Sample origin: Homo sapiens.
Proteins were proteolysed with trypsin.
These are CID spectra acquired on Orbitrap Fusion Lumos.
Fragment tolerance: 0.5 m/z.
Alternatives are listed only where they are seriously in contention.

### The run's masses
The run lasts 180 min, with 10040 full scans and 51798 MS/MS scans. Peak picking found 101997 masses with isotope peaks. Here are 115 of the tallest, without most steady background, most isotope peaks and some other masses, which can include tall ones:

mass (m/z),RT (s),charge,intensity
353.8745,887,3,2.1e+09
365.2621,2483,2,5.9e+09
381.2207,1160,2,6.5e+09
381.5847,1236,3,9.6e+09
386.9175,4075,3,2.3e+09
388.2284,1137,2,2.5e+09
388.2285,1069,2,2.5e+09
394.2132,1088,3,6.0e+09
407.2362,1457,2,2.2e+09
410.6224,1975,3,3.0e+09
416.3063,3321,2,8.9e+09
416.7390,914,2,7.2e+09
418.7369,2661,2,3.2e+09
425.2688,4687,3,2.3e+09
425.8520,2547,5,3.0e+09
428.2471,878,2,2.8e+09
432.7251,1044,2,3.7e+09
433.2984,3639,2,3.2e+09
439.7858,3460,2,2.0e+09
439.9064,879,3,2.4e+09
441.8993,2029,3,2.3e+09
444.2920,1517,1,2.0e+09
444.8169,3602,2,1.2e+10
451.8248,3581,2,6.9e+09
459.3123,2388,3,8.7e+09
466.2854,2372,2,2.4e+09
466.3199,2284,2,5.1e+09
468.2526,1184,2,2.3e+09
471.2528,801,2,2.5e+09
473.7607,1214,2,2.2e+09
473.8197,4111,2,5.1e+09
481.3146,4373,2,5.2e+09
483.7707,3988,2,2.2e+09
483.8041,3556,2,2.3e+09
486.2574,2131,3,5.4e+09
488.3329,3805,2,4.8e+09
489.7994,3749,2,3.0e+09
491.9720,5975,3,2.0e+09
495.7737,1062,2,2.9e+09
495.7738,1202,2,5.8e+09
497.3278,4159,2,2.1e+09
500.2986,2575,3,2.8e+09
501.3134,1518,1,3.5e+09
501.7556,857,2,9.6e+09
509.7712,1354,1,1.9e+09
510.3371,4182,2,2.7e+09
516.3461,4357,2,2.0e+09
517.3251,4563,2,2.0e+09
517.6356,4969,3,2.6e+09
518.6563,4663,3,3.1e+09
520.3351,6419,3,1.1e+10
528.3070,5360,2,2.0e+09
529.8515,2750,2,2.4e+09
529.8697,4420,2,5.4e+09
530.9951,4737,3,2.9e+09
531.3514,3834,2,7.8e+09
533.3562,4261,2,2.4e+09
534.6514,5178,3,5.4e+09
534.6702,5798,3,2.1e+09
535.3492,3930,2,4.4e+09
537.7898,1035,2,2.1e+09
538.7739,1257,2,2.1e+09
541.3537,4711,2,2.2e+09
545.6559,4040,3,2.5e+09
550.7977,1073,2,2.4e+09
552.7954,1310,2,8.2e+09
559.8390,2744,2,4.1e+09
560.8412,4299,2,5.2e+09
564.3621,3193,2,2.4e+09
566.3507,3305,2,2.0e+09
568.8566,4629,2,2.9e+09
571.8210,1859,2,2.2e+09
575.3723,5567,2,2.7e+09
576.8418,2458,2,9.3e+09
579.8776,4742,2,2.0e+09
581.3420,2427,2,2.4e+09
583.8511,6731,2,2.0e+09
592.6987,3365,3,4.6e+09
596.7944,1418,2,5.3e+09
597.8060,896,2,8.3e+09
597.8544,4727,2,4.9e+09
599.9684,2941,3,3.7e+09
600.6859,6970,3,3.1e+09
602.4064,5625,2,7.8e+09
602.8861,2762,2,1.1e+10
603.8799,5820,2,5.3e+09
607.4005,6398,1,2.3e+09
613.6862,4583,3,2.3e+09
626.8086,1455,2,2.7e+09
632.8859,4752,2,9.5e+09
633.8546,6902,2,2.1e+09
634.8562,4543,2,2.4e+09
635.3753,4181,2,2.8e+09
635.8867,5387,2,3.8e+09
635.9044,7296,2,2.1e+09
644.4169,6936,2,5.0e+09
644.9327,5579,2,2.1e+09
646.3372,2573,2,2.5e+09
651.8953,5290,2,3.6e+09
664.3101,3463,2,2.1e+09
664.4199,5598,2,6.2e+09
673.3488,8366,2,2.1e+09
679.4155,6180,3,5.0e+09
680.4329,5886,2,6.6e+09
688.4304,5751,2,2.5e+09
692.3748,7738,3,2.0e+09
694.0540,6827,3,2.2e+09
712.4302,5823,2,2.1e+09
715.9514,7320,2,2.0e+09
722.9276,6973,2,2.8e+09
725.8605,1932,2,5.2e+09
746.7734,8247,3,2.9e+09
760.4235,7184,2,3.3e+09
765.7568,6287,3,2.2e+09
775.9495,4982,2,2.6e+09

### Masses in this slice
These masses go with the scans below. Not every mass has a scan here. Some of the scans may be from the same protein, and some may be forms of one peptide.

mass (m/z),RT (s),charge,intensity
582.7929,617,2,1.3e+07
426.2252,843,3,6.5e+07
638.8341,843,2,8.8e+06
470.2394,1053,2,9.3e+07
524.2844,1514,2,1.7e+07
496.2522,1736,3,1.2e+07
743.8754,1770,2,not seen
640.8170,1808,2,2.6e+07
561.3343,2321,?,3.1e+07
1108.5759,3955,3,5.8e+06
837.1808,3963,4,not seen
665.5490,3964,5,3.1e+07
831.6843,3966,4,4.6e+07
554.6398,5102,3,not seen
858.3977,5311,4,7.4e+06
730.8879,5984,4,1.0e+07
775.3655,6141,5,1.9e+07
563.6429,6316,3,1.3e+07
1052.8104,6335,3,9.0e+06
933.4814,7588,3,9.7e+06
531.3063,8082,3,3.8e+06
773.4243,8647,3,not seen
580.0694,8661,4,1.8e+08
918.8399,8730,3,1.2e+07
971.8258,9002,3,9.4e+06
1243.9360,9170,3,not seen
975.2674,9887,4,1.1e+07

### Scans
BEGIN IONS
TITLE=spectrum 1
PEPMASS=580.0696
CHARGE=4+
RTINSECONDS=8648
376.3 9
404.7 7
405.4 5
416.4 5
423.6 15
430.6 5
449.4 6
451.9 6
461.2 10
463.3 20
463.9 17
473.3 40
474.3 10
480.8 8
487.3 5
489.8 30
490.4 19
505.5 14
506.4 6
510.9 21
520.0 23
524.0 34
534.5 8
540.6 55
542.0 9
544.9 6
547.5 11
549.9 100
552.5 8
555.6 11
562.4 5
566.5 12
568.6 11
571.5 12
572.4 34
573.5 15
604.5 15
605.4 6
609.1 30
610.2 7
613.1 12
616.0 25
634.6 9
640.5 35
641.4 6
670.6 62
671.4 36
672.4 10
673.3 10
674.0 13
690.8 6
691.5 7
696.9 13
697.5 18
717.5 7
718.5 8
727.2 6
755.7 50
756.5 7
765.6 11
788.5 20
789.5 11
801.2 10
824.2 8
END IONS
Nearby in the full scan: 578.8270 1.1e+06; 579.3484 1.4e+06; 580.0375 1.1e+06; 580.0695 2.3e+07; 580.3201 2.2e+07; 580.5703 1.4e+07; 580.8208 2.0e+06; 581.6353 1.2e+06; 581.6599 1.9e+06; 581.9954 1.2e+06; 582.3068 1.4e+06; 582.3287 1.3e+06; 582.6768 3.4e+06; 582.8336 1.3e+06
Interpretation: (tmt)-FNLLAHLADDLGHVVPNSR
Posterior probability: 0.99
Not ruled out: n/a
Ion assignments:
549.9  b13+++
670.6  b10++
755.7  b12++
473.3  y4+
671.4  y6+
640.5  y12++
572.4  y5+
489.8  y9++
520.0  b7++
463.3  a2+ or b6++
788.5  b5+
573.5  y5+ M+1
696.9  y13++
613.1  b9++
765.6  y14++
789.5  b5+ M+1
547.5  y10++
555.6  b8++
672.4  y6+ M+1
801.2  y15++
376.3  y3+
824.2  b13++
717.5  b4+
404.7  y7++
727.2  b11++

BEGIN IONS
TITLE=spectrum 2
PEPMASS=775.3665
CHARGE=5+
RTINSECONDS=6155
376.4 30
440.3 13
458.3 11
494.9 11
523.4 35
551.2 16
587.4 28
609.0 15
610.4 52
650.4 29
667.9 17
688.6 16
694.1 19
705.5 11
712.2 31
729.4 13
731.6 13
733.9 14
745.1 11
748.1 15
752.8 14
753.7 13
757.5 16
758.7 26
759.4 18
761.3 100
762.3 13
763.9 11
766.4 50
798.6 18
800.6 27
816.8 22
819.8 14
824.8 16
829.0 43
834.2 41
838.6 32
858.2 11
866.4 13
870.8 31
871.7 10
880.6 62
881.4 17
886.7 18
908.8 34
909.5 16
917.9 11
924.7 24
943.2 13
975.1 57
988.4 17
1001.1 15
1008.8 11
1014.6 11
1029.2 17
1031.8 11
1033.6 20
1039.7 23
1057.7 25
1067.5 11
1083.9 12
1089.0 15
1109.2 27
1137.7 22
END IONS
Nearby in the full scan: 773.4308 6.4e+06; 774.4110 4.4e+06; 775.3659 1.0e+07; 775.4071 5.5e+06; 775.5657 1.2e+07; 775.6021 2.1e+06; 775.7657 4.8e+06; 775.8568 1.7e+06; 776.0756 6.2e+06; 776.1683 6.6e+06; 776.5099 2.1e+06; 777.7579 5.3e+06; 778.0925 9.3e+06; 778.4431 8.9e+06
Interpretation: (tmt)-QEEEQDLDGEK(tmt)GPSSEGPEEEDGEGFSFK(tmt)
Posterior probability: 0.99
Not ruled out: n/a
Ion assignments:
880.6  b11++
610.4  y3+
829.0  y13++
523.4  y2+
376.4  y1+
800.6  y12++
1109.2  b16++
1057.7  y18++
1137.7  b17++
1029.2  y17++
988.4  b6+
757.5  y4+
1001.1  b14++ or y24+++

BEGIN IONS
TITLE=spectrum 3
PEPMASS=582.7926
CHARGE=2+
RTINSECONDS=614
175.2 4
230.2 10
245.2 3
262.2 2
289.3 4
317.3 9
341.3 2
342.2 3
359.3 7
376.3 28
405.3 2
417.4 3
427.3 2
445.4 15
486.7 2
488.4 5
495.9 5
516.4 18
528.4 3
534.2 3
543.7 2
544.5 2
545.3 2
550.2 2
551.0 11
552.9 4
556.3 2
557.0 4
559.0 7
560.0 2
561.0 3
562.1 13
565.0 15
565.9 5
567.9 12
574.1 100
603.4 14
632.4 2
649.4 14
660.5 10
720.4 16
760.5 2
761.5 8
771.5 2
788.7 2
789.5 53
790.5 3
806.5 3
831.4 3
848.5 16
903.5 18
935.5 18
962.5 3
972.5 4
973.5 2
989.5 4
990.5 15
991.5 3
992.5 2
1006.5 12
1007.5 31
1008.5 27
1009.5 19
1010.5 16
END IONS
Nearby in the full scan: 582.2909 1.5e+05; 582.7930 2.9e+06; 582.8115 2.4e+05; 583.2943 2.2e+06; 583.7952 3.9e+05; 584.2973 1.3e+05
Interpretation: (tmt)-SQASGENSR
Posterior probability: 0.99
Not ruled out: n/a
Ion assignments:
574.1  p-H2O++
789.5  b6+
376.3  y3+
903.5  b7+
516.4  b3+
720.4  y7+
848.5  y8+
990.5  b8+
445.4  b2+
603.4  b4+
649.4  y6+
660.5  b5+
317.3  b1+
761.5  a6+
359.3  y3-NH3+
488.4  a3+
175.2  y1+
972.5  b8-H2O+
289.3  a1+
790.5  b6+ M+1
831.4  y8-NH3+
962.5  a8+
245.2  y2-NH3+
417.4  a2+
991.5  b8+ M+1
427.3  b2-H2O+
545.3  y5-NH3+
544.5  y5-H2O+
771.5  b6-H2O+
262.2  y2+

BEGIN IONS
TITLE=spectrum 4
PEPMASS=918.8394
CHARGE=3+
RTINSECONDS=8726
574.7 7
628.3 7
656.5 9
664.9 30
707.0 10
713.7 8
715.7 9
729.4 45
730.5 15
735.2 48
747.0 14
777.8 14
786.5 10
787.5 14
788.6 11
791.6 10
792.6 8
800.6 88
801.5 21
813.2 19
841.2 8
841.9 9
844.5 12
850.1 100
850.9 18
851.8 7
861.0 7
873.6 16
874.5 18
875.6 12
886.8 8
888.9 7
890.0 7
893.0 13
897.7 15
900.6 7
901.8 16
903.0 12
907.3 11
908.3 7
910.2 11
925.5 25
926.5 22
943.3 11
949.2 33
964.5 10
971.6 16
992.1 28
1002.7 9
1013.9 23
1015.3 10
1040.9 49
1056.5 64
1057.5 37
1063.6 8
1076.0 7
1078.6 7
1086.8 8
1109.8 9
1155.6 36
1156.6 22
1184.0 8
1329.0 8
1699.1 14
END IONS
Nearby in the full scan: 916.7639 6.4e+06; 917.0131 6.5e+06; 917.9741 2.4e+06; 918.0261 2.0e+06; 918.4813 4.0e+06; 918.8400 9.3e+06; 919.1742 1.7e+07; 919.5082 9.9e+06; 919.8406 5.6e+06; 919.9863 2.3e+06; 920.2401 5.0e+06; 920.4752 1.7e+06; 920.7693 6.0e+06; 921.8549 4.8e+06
Interpretation: (tmt)-LVTIMLANNETGIVMPVPEISQR
Posterior probability: 0.90
Not ruled out: n/a
Ion assignments:
850.1  b14++
800.6  b13++
1056.5  y9+
735.2  b12-H2O++
729.4  y6+
1057.5  y9+ M+1
1155.6  y10+
664.9  b10++
925.5  y8+
1013.9  b17++
1156.6  y10+ M+1
971.6  b7+
730.5  y6+ M+1
1699.1  b14+
787.5  b5+
791.6  b13-H2O++
656.5  b4+
715.7  b11++
841.2  b14-H2O++
900.6  b6+

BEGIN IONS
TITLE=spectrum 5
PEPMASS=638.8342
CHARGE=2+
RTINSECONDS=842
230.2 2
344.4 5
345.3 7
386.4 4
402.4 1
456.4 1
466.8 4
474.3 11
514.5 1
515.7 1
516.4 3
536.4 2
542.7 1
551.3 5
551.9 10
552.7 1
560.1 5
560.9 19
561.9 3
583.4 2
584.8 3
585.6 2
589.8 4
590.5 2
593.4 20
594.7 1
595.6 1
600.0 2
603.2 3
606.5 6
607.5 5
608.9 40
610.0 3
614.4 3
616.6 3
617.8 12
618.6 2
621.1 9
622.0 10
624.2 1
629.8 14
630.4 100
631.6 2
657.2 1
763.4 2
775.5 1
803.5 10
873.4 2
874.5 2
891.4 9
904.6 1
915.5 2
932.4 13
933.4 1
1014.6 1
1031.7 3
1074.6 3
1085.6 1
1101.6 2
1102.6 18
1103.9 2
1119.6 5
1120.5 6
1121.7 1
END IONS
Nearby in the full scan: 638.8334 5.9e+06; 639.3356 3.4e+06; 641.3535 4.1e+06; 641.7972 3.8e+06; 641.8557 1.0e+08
Interpretation: (tmt)-RQC(cam)EEVAR
Posterior probability: 0.99
Not ruled out: n/a
Ion assignments:
1102.6  b7+
629.8  p-H2O++
932.4  b5+
474.3  y4+
803.5  b4+
551.9  b7++
891.4  y7+
345.3  y3+
386.4  b1+
466.8  b5++
1074.6  a7+
1031.7  b6+
915.5  b5-NH3+
873.4  y7-H2O+
933.4  b5+ M+1

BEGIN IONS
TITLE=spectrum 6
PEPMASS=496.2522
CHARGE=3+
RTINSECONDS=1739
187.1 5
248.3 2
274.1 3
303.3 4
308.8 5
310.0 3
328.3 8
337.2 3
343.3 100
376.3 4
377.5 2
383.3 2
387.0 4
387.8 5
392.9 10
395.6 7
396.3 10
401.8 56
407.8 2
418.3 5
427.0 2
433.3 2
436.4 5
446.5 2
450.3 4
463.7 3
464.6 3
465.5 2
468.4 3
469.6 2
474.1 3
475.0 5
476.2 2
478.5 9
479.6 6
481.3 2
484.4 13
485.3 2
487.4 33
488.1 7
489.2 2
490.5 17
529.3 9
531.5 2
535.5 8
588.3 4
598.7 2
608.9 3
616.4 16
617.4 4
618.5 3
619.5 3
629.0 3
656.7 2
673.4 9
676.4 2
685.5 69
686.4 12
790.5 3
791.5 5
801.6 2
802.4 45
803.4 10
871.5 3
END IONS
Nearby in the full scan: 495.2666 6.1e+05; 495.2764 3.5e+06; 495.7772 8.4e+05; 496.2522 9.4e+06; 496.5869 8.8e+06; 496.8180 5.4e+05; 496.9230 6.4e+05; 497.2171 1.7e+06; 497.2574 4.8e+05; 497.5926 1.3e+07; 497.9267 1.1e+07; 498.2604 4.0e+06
Interpretation: (tmt)-GGNASGEPGLDQR
Posterior probability: 0.99
Not ruled out: n/a
Ion assignments:
343.3  y6++
685.5  y6+
401.8  b7++
802.4  b7+
490.5  p-H2O+++
616.4  b5+
686.4  y6+ M+1
392.9  b7-H2O++
803.4  b7+ M+1
529.3  b4+
673.4  b6+
535.5  b10++
436.4  y8++
418.3  y3+
450.3  b8++
617.4  b5+ M+1
303.3  y2+
588.3  y5+
871.5  y8+
337.2  b6++
407.8  y7++

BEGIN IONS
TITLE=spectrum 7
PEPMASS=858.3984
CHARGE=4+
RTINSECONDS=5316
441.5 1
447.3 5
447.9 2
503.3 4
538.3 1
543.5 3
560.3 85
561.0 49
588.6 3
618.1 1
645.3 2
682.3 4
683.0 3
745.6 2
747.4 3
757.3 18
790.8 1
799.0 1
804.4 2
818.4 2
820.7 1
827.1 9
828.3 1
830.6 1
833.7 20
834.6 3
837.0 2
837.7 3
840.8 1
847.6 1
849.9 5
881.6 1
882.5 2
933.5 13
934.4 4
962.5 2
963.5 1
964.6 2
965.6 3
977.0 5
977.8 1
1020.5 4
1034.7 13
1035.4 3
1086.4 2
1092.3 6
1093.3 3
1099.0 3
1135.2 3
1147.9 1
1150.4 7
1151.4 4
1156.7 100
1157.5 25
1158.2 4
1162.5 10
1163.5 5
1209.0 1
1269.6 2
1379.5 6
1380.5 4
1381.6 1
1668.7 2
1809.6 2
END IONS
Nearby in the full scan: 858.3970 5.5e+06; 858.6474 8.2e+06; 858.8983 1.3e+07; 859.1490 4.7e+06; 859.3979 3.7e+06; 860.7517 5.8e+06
Interpretation: (tmt)-GTDMLADGGDGGEFDREDEDPEYK(tmt)PTR
Posterior probability: 0.99
Not ruled out: n/a
Ion assignments:
1156.7  b20++
560.3  y7++
833.7  y20+++
757.3  y17+++
1034.7  b18++
933.5  b7+
1162.5  b10+
447.3  y5++
1163.5  b10+ M+1
682.3  y9++
934.4  b7+ M+1
503.3  b3+
747.4  b5+
1135.2  y17++
1099.0  b19++
882.5  y12++
1086.4  b26+++
804.4  y11++
1269.6  b22++

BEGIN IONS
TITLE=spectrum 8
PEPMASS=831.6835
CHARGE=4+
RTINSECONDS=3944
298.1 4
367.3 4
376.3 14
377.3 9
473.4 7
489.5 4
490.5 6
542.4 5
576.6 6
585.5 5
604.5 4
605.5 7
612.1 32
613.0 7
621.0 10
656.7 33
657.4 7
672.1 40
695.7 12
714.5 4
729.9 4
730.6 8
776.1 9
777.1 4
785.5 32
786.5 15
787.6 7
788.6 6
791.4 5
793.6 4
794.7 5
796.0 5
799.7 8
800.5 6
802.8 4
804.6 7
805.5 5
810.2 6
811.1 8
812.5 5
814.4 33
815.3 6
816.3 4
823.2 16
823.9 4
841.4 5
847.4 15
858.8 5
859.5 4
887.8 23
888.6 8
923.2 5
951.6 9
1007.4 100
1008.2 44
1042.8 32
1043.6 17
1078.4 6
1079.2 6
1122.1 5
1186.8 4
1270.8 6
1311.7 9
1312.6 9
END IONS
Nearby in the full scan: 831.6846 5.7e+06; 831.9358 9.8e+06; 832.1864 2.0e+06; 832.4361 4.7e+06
Interpretation: (tmt)-AAEAAAAPAESAAPAAGEEPSK(tmt)EEGEPK(tmt)
Posterior probability: 0.99
Not ruled out: n/a
Ion assignments:
1007.4  y15++
672.1  y15+++
656.7  b13++
1042.8  y16++
785.5  b7+
887.8  y12++
847.4  y21+++
786.5  b7+ M+1
376.3  y1+
695.7  y16+++ or b14-H2O++
621.0  b12++
1312.6  b13+ M+1
1311.7  b13+
776.1  b16++
804.6  b17++
1078.4  y17++
714.5  b6+
729.9  y9++

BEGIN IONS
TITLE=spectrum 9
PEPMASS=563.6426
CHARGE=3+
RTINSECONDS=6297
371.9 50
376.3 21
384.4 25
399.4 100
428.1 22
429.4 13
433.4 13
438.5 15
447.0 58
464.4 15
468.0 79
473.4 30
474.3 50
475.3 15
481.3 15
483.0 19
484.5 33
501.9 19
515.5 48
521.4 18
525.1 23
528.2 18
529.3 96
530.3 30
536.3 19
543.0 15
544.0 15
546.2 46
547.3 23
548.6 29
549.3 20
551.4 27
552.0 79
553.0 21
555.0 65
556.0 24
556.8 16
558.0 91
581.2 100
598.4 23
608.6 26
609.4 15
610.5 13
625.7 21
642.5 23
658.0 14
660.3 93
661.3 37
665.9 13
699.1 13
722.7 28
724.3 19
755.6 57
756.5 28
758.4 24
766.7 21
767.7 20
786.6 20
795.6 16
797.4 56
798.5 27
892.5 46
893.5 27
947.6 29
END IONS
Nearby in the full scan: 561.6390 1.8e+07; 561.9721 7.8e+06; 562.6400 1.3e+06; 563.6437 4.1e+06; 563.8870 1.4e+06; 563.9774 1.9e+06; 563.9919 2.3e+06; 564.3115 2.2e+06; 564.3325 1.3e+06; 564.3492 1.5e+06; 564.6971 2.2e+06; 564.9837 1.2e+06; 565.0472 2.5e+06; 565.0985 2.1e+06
Interpretation: (tmt)-LADIIHHWNANR
Posterior probability: 0.99
Not ruled out: n/a
Ion assignments:
581.2  y9++
399.4  y6++
529.3  b3+
660.3  y5+
558.0  p-H2O+++
468.0  y7++
447.0  b6++
755.6  b5+
797.4  y6+
474.3  y4+
515.5  b7++
892.5  b6+
661.3  y5+ M+1
530.3  b3+ M+1
756.5  b5+ M+1
798.5  y6+ M+1
893.5  b6+ M+1
608.6  b8++
758.4  b11++
475.3  y4+ M+1

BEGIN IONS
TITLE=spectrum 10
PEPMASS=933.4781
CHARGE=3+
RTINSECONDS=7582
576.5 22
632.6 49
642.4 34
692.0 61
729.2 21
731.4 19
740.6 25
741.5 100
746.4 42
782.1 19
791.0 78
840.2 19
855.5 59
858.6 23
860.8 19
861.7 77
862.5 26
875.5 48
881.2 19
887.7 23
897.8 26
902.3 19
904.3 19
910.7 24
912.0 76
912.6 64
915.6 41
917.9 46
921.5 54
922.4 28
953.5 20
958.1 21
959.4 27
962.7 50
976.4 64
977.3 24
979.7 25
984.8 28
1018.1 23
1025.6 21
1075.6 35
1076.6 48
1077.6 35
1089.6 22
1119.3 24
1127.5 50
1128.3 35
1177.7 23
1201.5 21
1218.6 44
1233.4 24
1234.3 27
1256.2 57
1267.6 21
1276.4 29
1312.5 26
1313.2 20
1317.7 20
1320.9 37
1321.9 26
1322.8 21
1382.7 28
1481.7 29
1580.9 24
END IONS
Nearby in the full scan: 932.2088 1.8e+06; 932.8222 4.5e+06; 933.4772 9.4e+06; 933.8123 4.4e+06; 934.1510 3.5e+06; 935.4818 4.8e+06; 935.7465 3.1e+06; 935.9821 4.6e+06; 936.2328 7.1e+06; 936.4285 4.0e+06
Interpretation: (tmt)-AVEIGPDQDLDVVEITENSQELR
Posterior probability: 0.99
Not ruled out: n/a
Ion assignments:
741.5  b12++
791.0  b13++
912.0  b15++
976.4  y8+
692.0  b11++
855.5  b14++
1256.2  b21++
1127.5  b19++
962.7  b16++
875.5  y7+
1218.6  y10+
746.4  y6+
642.4  b4+
1481.7  b12+
1382.7  b11+
977.3  y8+ M+1
1580.9  b13+
1018.1  b17-H2O++
1089.6  y9+
1201.5  y10-NH3+
1267.6  b10+
1317.7  y11+
953.5  b16-H2O++
782.1  b13-H2O++

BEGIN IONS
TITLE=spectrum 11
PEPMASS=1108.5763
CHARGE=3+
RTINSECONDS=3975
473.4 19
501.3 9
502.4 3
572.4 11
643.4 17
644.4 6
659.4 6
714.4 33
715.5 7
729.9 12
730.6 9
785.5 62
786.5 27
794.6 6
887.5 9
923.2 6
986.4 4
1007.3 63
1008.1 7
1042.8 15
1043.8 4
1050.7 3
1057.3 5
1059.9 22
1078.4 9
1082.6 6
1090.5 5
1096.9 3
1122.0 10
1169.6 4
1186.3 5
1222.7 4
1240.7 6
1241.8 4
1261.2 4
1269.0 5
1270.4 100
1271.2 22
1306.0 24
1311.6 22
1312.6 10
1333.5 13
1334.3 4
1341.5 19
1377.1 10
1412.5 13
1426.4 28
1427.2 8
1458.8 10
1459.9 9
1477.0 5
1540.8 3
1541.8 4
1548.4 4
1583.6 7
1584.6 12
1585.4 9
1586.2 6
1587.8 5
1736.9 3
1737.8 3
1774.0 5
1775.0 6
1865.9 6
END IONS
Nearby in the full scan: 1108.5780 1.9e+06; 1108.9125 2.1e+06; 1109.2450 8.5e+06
Same neutral mass as scan 8, in a different charge state. Recurring here: that scan's b6+, b7+, b13+, y9++, y12++, y15++, y16++ and y17++.
Interpretation: (tmt)-AAEAAAAPAESAAPAAGEEPSK(tmt)EEGEPK(tmt)
Posterior probability: 0.99
Not ruled out: n/a
Ion assignments:
1270.4  y21++
1007.3  y15++
785.5  b7+
714.4  b6+
1426.4  b26++
786.5  b7+ M+1
1306.0  y22++
1311.6  b13+
473.4  y2+
1341.5  y23++
643.4  b5+
1042.8  y16++
1333.5  b24++
1412.5  y25++
729.9  y9++
572.4  b4+
1377.1  y24++
1458.8  y9+
1312.6  b13+ M+1
1122.0  y18++
1459.9  y9+ M+1
1078.4  y17++
501.3  b3+
887.5  y12++
715.5  b6+ M+1
1240.7  b12+
1775.0  y12+ M+1
1082.6  b10+
794.6  y10++
1865.9  b19+
659.4  y4+
923.2  y13++
644.4  b5+ M+1
1269.0  b23++
1774.0  y12+
1186.3  y19++
1477.0  y26++
1587.8  y10+
1261.2  y21-H2O++
1222.7  b12-H2O+
1169.6  b11+
1241.8  b12+ M+1
1737.8  b18+ M+1
1736.9  b18+
502.4  b3+ M+1

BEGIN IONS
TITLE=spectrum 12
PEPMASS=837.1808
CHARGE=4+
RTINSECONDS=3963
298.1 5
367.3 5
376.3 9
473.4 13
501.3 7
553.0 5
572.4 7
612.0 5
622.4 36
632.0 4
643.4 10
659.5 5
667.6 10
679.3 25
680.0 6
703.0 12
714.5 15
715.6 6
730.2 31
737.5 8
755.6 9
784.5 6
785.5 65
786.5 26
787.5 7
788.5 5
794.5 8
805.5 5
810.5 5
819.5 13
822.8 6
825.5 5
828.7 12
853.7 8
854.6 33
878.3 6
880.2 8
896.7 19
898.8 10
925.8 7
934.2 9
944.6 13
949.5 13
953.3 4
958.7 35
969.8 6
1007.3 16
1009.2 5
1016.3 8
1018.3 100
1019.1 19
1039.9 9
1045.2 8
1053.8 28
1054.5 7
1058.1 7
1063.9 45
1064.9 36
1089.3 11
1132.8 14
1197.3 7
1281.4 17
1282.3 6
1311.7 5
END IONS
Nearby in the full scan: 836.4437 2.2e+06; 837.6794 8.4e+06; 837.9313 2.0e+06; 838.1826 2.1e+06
Against scan 11, this peptide measures about 21.99 Da heavier. Recurring here: scan 11's b5+, b6+, b7+, b13+, y2+, y4+, y9++ and y10++. Moved by the same mass, divided by the ion's charge: scan 11's y12++ to 898.8, y13++ to 934.2, y15++ to 1018.3, y16++ to 1053.8, y17++ to 1089.3.
Interpretation: (tmt)-AAEAAAAPAESAAPAAGEEPSK(tmt)EEGEPK(tmt) + a sodium ion in place of a proton (+21.982 Da) (site open)
Posterior probability: 0.90
Not ruled out: n/a
Ion assignments:
1018.3  y15++
785.5  b7+
854.6  y21+++ or a8+
730.2  y9++
1053.8  y16++
786.5  b7+ M+1
679.3  y15+++
1281.4  y21++
714.5  b6+
1132.8  y18++
473.4  y2+
949.5  y25+++
944.6  b19++
703.0  y16+++
1089.3  y17++
643.4  b5+
898.8  y12++
755.6  y18+++
376.3  y1+
934.2  y13++
1016.3  y27+++
794.5  y10++
880.2  b18++
572.4  b4+
1197.3  y19++
501.3  b3+
878.3  y22+++
715.6  b6+ M+1
969.8  y14++
1009.2  y15-H2O++
1311.7  b13+
659.5  y4+

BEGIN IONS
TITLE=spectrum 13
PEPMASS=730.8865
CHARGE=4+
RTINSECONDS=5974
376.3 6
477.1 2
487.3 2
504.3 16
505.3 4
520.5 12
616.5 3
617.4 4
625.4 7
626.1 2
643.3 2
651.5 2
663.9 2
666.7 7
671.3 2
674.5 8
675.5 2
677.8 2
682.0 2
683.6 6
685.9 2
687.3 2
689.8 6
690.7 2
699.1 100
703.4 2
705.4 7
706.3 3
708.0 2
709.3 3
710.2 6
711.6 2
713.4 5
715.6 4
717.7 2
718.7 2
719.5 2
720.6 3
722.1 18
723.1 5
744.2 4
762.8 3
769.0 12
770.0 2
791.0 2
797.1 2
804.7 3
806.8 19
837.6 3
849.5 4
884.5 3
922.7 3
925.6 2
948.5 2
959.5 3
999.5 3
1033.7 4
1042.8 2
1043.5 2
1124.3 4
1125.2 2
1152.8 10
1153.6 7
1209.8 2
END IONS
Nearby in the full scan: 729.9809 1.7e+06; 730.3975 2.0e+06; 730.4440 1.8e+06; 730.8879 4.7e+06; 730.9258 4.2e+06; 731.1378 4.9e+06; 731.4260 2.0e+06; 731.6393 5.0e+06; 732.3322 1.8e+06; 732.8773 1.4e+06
Interpretation: (tmt)-AMSYK(tmt)PIC(cam)PTC(cam)QTSYGIQK(tmt)
Posterior probability: 0.99
Not ruled out: n/a
Ion assignments:
699.1  y10-H2O++
504.3  y2+
520.5  b5++
1152.8  b16++
674.5  y4+
1153.6  y8+
705.4  b8++
625.4  b7++
376.3  y1+
505.3  y2+ M+1
617.4  y3+
837.6  y5+
675.5  y4+ M+1
708.0  y10++
948.5  b12++

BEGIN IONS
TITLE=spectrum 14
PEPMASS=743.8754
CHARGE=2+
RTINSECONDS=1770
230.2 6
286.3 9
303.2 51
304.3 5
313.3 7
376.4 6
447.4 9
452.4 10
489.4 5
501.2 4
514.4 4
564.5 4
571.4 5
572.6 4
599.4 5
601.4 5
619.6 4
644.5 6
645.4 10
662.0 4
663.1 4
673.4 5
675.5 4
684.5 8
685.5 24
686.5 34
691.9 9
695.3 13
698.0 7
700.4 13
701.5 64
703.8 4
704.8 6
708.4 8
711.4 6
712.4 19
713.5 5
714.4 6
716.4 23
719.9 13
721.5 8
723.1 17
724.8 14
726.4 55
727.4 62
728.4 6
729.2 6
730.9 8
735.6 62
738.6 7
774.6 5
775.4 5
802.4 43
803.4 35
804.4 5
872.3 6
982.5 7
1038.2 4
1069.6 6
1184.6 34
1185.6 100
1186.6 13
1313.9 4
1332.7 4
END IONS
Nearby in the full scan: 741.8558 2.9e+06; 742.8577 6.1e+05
Same neutral mass as scan 6, in a different charge state. Shared peaks include scan 6's b6+, b7+, y2+ and y6+.
Interpretation: (tmt)-GGNASGEPGLDQR
Posterior probability: 0.90
Not ruled out: n/a
Ion assignments:
303.2  y2+
802.4  b7+
1184.6  b11+
685.5  y6+
645.4  a6+
286.3  y2-NH3+
1069.6  b10+
571.4  y5-NH3+
599.4  b5-NH3+
673.4  b6+
501.2  a4+
514.4  y4-NH3+

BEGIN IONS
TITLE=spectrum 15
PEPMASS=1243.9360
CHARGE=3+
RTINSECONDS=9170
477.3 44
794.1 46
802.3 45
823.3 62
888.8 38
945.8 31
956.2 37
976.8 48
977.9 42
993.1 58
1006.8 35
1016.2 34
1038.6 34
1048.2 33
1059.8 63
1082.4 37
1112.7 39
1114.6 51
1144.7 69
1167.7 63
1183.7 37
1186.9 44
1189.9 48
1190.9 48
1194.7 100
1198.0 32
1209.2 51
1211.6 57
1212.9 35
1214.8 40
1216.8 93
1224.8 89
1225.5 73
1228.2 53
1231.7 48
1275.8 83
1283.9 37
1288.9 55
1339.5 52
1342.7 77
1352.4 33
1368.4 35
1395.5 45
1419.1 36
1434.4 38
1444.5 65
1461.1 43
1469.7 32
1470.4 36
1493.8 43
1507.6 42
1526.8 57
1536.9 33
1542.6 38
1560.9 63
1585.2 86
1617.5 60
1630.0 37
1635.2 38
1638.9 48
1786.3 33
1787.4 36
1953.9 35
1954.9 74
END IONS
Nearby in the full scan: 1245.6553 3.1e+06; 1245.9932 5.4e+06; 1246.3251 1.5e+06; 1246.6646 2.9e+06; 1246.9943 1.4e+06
Interpretation: (tmt)-AQVC(cam)QQAEHSFAGMPC(cam)GIMDQFISLMGQK(tmt) picked at isotope +2
Posterior probability: 0.50
Not ruled out: n/a
Ion assignments:
1144.7  b8+
1526.8  y11+
1288.9  b21++
794.1  b12++
1419.1  b23++
1953.9  y15+

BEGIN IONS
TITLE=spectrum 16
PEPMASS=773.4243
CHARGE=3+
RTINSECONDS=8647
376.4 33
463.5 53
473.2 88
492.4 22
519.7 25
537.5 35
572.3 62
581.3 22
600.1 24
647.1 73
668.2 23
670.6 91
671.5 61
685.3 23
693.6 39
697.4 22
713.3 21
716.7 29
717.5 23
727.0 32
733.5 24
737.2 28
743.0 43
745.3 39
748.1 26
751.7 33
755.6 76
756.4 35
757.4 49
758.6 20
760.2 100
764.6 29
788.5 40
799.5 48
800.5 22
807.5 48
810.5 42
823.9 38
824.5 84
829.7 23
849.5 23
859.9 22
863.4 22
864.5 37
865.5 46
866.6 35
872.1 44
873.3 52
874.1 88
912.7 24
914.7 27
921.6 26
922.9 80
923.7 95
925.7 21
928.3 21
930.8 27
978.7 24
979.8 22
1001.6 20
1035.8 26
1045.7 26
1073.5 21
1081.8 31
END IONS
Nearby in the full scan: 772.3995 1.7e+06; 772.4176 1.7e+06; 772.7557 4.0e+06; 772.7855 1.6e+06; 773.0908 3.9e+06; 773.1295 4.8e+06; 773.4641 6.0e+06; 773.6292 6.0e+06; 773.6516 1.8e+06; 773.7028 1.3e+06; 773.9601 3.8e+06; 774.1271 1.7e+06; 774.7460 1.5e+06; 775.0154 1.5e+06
Interpretation: (tmt)-FNLLAHLADDLGHVVPNSR picked at isotope +1
Posterior probability: 0.99
Not ruled out: n/a
Ion assignments:
670.6  b10++
473.2  y4+
922.9  b15++
755.6  b12++
572.3  y5+
463.5  b6++ or a2+
865.5  y8+
788.5  b5+
823.9  b13++
727.0  b11++
978.7  y9+
925.7  b6+

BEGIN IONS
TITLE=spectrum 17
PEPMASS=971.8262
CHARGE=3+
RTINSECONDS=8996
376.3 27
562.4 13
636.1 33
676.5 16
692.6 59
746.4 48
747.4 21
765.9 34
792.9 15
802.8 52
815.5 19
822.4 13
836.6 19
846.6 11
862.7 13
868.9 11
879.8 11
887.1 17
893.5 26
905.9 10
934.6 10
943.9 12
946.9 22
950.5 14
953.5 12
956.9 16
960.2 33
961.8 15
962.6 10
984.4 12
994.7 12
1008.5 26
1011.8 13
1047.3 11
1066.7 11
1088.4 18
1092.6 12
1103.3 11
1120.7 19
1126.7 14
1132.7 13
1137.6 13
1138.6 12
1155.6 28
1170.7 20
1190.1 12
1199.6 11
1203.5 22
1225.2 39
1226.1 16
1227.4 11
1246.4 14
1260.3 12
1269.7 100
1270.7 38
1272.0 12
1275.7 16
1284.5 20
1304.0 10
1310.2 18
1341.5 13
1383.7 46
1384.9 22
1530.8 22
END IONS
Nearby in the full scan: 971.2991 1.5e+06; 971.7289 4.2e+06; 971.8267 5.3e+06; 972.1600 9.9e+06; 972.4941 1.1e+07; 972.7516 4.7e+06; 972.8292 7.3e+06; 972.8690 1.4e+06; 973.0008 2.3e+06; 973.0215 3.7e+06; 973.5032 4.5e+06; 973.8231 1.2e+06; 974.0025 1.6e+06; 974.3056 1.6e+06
Interpretation: (tmt)-AMSGAVPQDLAIFVEFDGC(cam)NWK(tmt)
Posterior probability: 0.99
Not ruled out: n/a
Ion assignments:
1269.7  b21++
692.6  b12++
746.4  b6+
1383.7  y9+
765.9  b13++
636.1  b11++
1155.6  y7+
376.3  y1+
893.5  y5+
1008.5  y6+
1530.8  b13+ or y10+
1384.9  y9+ M+1
747.4  b6+ M+1
1284.5  y8+
815.5  b14++ or a7+
836.6  y4+
676.5  y3+
822.4  y11++
1137.6  y7-H2O+
562.4  y2+
953.5  b8-H2O+ or b16++
1199.6  b10+

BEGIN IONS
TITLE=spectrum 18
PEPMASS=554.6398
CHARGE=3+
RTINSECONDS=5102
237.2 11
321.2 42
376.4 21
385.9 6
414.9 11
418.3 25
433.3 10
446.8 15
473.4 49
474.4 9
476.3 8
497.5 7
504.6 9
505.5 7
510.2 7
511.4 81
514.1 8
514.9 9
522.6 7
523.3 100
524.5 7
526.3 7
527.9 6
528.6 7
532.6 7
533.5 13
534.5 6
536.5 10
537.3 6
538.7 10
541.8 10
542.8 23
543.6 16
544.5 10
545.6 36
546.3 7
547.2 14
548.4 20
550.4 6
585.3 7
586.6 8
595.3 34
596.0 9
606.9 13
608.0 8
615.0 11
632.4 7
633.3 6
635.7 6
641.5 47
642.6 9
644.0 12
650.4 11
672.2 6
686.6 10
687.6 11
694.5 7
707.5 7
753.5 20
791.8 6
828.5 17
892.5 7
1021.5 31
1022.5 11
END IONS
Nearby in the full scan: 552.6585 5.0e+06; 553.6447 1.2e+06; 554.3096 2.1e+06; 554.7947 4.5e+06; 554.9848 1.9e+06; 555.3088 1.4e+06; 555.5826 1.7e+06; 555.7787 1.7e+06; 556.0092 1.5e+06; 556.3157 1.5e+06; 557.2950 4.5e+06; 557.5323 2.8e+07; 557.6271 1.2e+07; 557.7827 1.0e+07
Interpretation: (tmt)-C(cam)LFGGQEPAPK(tmt)
Posterior probability: 0.99
Not ruled out: n/a
Ion assignments:
511.4  b7++
473.4  y2+
641.5  y4+
321.2  y4++
595.3  b9++
1021.5  b7+
376.4  y1+
753.5  y5-NH3+
446.8  b6++
644.0  b10++
237.2  y2++
650.4  b3+
1022.5  b7+ M+1
642.6  y4+ M+1
474.4  y2+ M+1
632.4  b3-H2O+
526.3  y3-H2O+
892.5  b6+
707.5  b4+
385.9  y5++

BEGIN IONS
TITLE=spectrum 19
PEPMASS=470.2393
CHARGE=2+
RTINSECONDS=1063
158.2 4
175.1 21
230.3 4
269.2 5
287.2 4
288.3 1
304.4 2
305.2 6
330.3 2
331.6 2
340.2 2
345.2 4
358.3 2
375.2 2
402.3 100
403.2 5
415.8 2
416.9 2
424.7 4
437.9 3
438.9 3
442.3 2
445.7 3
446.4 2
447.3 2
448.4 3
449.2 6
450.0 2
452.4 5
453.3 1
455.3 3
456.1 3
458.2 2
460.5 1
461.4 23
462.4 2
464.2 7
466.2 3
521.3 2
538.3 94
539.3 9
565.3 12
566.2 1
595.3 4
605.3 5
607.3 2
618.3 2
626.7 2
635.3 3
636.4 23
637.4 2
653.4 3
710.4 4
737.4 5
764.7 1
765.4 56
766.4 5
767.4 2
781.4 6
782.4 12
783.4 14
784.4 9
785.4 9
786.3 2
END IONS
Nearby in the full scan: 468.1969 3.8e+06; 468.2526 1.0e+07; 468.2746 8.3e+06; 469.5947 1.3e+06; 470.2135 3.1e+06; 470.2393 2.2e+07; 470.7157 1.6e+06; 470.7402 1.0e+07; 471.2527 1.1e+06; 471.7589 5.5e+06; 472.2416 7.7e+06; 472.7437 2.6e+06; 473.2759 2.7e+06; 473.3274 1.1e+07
Interpretation: no peptide assigned

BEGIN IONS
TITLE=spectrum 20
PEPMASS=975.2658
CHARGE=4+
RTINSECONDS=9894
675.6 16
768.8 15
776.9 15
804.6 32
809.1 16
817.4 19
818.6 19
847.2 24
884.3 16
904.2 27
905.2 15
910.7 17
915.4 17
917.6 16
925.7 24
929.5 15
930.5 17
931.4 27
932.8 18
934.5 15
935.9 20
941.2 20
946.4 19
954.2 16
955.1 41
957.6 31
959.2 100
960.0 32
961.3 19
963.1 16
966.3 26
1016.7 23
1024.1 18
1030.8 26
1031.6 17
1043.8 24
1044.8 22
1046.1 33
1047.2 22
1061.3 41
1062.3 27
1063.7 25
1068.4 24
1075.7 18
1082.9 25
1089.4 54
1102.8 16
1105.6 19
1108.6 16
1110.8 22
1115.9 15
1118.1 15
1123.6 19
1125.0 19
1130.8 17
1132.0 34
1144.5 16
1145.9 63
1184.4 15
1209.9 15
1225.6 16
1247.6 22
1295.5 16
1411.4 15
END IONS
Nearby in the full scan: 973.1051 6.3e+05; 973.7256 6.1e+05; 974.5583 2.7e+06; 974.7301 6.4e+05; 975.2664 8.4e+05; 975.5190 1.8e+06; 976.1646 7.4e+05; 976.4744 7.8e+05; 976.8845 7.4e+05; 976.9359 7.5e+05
Interpretation: unknown

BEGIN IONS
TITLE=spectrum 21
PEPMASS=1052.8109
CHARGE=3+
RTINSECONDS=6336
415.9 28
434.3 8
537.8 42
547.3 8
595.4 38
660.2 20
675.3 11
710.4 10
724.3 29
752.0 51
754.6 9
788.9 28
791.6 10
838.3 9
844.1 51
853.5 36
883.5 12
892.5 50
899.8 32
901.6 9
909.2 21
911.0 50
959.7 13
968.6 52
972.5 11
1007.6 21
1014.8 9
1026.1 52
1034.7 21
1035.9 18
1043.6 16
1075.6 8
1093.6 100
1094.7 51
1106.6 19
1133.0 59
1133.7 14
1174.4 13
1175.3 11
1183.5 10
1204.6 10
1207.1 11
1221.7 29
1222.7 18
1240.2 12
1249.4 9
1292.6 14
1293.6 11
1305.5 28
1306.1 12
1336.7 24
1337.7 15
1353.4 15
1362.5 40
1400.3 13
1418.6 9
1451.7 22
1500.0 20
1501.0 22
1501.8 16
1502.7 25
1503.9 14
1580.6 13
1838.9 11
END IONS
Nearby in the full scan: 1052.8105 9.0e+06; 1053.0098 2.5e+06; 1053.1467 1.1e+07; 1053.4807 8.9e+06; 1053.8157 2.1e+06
Interpretation: (tmt)-QK(tmt)DEDDEEEEDDDVDTMLIMQR
Posterior probability: 0.99
Not ruled out: n/a
Ion assignments:
1133.0  b15++
968.6  b12++
1026.1  b13++
911.0  b11++
892.5  y7+
537.8  b5++
1362.5  b19++
595.4  b6++
853.5  b10++
1221.7  y10+
415.9  b3++
1305.5  b18++
788.9  b9++
1336.7  y11+
1451.7  y12+
1007.6  y8+
660.2  b7++ or y11-H2O++
1106.6  y9+
1222.7  y10+ M+1
1337.7  y11+ M+1
1580.6  y13+
959.7  b4+ or b12-H2O++
1400.3  y21++
1240.2  b17-H2O++
1838.9  y15+
1183.5  b16++
1204.6  y10-NH3+
1249.4  b17++
1418.6  b20-H2O++
547.3  y4+
434.3  y3+
1075.6  b14++

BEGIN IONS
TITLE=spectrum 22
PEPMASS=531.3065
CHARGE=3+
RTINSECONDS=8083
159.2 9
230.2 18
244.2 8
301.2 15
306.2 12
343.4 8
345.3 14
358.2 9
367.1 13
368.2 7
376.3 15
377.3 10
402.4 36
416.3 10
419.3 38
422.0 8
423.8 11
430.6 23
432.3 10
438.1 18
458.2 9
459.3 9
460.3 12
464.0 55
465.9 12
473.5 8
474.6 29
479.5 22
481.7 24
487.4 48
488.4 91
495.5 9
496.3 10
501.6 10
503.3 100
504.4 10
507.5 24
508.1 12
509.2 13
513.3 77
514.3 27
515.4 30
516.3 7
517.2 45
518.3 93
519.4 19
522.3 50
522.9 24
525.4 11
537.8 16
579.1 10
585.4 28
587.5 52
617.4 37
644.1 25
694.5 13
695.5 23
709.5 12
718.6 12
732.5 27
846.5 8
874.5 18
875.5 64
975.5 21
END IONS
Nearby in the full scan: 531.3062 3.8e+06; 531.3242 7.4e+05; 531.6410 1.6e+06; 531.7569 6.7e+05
Interpretation: (tmt)-ELLFNEVVIMR
Posterior probability: 0.99
Not ruled out: n/a
Ion assignments:
518.3  y4+
488.4  b6++
587.5  b8++
419.3  y3+
617.4  y5+ or y10++
585.4  b3+
732.5  b4+
644.1  b9++
479.5  b6-H2O++
975.5  b6+
519.4  y4+ M+1
537.8  b7++
709.5  b10++
306.2  y2+
525.4  p-H2O+++
423.8  b5++
846.5  b5+

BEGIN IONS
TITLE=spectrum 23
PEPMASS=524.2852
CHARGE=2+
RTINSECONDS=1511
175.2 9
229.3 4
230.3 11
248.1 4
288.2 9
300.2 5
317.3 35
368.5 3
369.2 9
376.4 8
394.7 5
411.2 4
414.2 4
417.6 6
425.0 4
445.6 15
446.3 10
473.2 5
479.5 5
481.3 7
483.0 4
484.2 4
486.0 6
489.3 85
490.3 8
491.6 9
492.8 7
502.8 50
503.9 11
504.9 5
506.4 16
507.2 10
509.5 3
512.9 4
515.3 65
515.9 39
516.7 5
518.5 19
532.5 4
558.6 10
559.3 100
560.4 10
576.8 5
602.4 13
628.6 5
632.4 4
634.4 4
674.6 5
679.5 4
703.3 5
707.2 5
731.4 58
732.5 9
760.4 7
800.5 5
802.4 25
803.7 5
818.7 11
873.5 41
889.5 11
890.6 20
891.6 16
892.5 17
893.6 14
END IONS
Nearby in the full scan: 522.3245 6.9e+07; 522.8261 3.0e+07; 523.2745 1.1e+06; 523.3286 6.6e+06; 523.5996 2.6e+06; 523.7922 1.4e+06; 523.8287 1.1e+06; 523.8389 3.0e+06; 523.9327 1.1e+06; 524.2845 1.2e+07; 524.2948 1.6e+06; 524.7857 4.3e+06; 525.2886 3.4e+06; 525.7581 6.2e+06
Interpretation: (tmt)-SGDLEAAR
Posterior probability: 0.99
Not ruled out: n/a
Ion assignments:
559.3  y5+
489.3  b3+
515.3  p-H2O++
731.4  y7+
873.5  b7+
317.3  y3+ or b1+
802.4  b6+
602.4  b4+
446.3  y4+
560.4  y5+ M+1
175.2  y1+
732.5  y7+ M+1
490.3  b3+ M+1
300.2  y3-NH3+

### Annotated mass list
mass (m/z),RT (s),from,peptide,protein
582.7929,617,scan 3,(tmt)-SQASGENSR,KDM3B
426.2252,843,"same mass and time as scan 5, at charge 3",(tmt)-RQC(cam)EEVAR,GALK1
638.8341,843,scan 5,(tmt)-RQC(cam)EEVAR,GALK1
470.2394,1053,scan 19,not assigned,-
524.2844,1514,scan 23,(tmt)-SGDLEAAR,DTX3L
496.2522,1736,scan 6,(tmt)-GGNASGEPGLDQR,KDM3B
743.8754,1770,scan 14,(tmt)-GGNASGEPGLDQR,KDM3B
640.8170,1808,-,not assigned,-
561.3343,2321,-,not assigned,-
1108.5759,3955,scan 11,(tmt)-AAEAAAAPAESAAPAAGEEPSK(tmt)EEGEPK(tmt),BASP1
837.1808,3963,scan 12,(tmt)-AAEAAAAPAESAAPAAGEEPSK(tmt)EEGEPK(tmt) with a sodium ion in place of a proton (+21.982 Da); the site is not settled,BASP1
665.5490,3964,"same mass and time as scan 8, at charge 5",(tmt)-AAEAAAAPAESAAPAAGEEPSK(tmt)EEGEPK(tmt),BASP1
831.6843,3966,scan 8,(tmt)-AAEAAAAPAESAAPAAGEEPSK(tmt)EEGEPK(tmt),BASP1
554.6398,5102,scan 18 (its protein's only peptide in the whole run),(tmt)-C(cam)LFGGQEPAPK(tmt),MIDEAS (rests on one peptide)
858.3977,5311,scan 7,(tmt)-GTDMLADGGDGGEFDREDEDPEYK(tmt)PTR,CHD7
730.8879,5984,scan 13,(tmt)-AMSYK(tmt)PIC(cam)PTC(cam)QTSYGIQK(tmt),DTX3L
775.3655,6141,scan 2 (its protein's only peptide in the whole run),(tmt)-QEEEQDLDGEK(tmt)GPSSEGPEEEDGEGFSFK(tmt),MXRA7 (rests on one peptide)
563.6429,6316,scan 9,(tmt)-LADIIHHWNANR,AFDN
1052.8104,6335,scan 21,(tmt)-QK(tmt)DEDDEEEEDDDVDTMLIMQR,AFDN
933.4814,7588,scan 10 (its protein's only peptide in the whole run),(tmt)-AVEIGPDQDLDVVEITENSQELR,TMPRSS4 (rests on one peptide)
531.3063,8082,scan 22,(tmt)-ELLFNEVVIMR,PAK4 (or a close relative)
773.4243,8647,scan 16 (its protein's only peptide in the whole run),(tmt)-FNLLAHLADDLGHVVPNSR picked at isotope +1,MRPL50 (rests on one peptide)
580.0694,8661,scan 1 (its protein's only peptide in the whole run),(tmt)-FNLLAHLADDLGHVVPNSR,MRPL50 (rests on one peptide)
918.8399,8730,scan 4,(tmt)-LVTIMLANNETGIVMPVPEISQR,SCLY
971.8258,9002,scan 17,(tmt)-AMSGAVPQDLAIFVEFDGC(cam)NWK(tmt),KDM3B
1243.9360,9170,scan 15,(tmt)-AQVC(cam)QQAEHSFAGMPC(cam)GIMDQFISLMGQK(tmt) picked at isotope +2 (only a guess),"GALK1, if the peptide is right"
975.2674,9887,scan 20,not assigned,-

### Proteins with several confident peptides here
- Scans 3, 6, 14 and 17: 3 peptides of Lysine-specific demethylase 3B (KDM3B, Q7LBC6). These scans cover residues 54-75, 326-338 and 455-463 of its 1761 residues.
- Scans 9 and 21: 2 peptides of Afadin (AFDN, P55196). These scans cover residues 13-24 and 1575-1596 of its 1824 residues.
- Scans 13 and 23: 2 peptides of E3 ubiquitin-protein ligase DTX3L (DTX3L, Q8TDB6). These scans cover residues 284-291 and 589-607 of its 740 residues.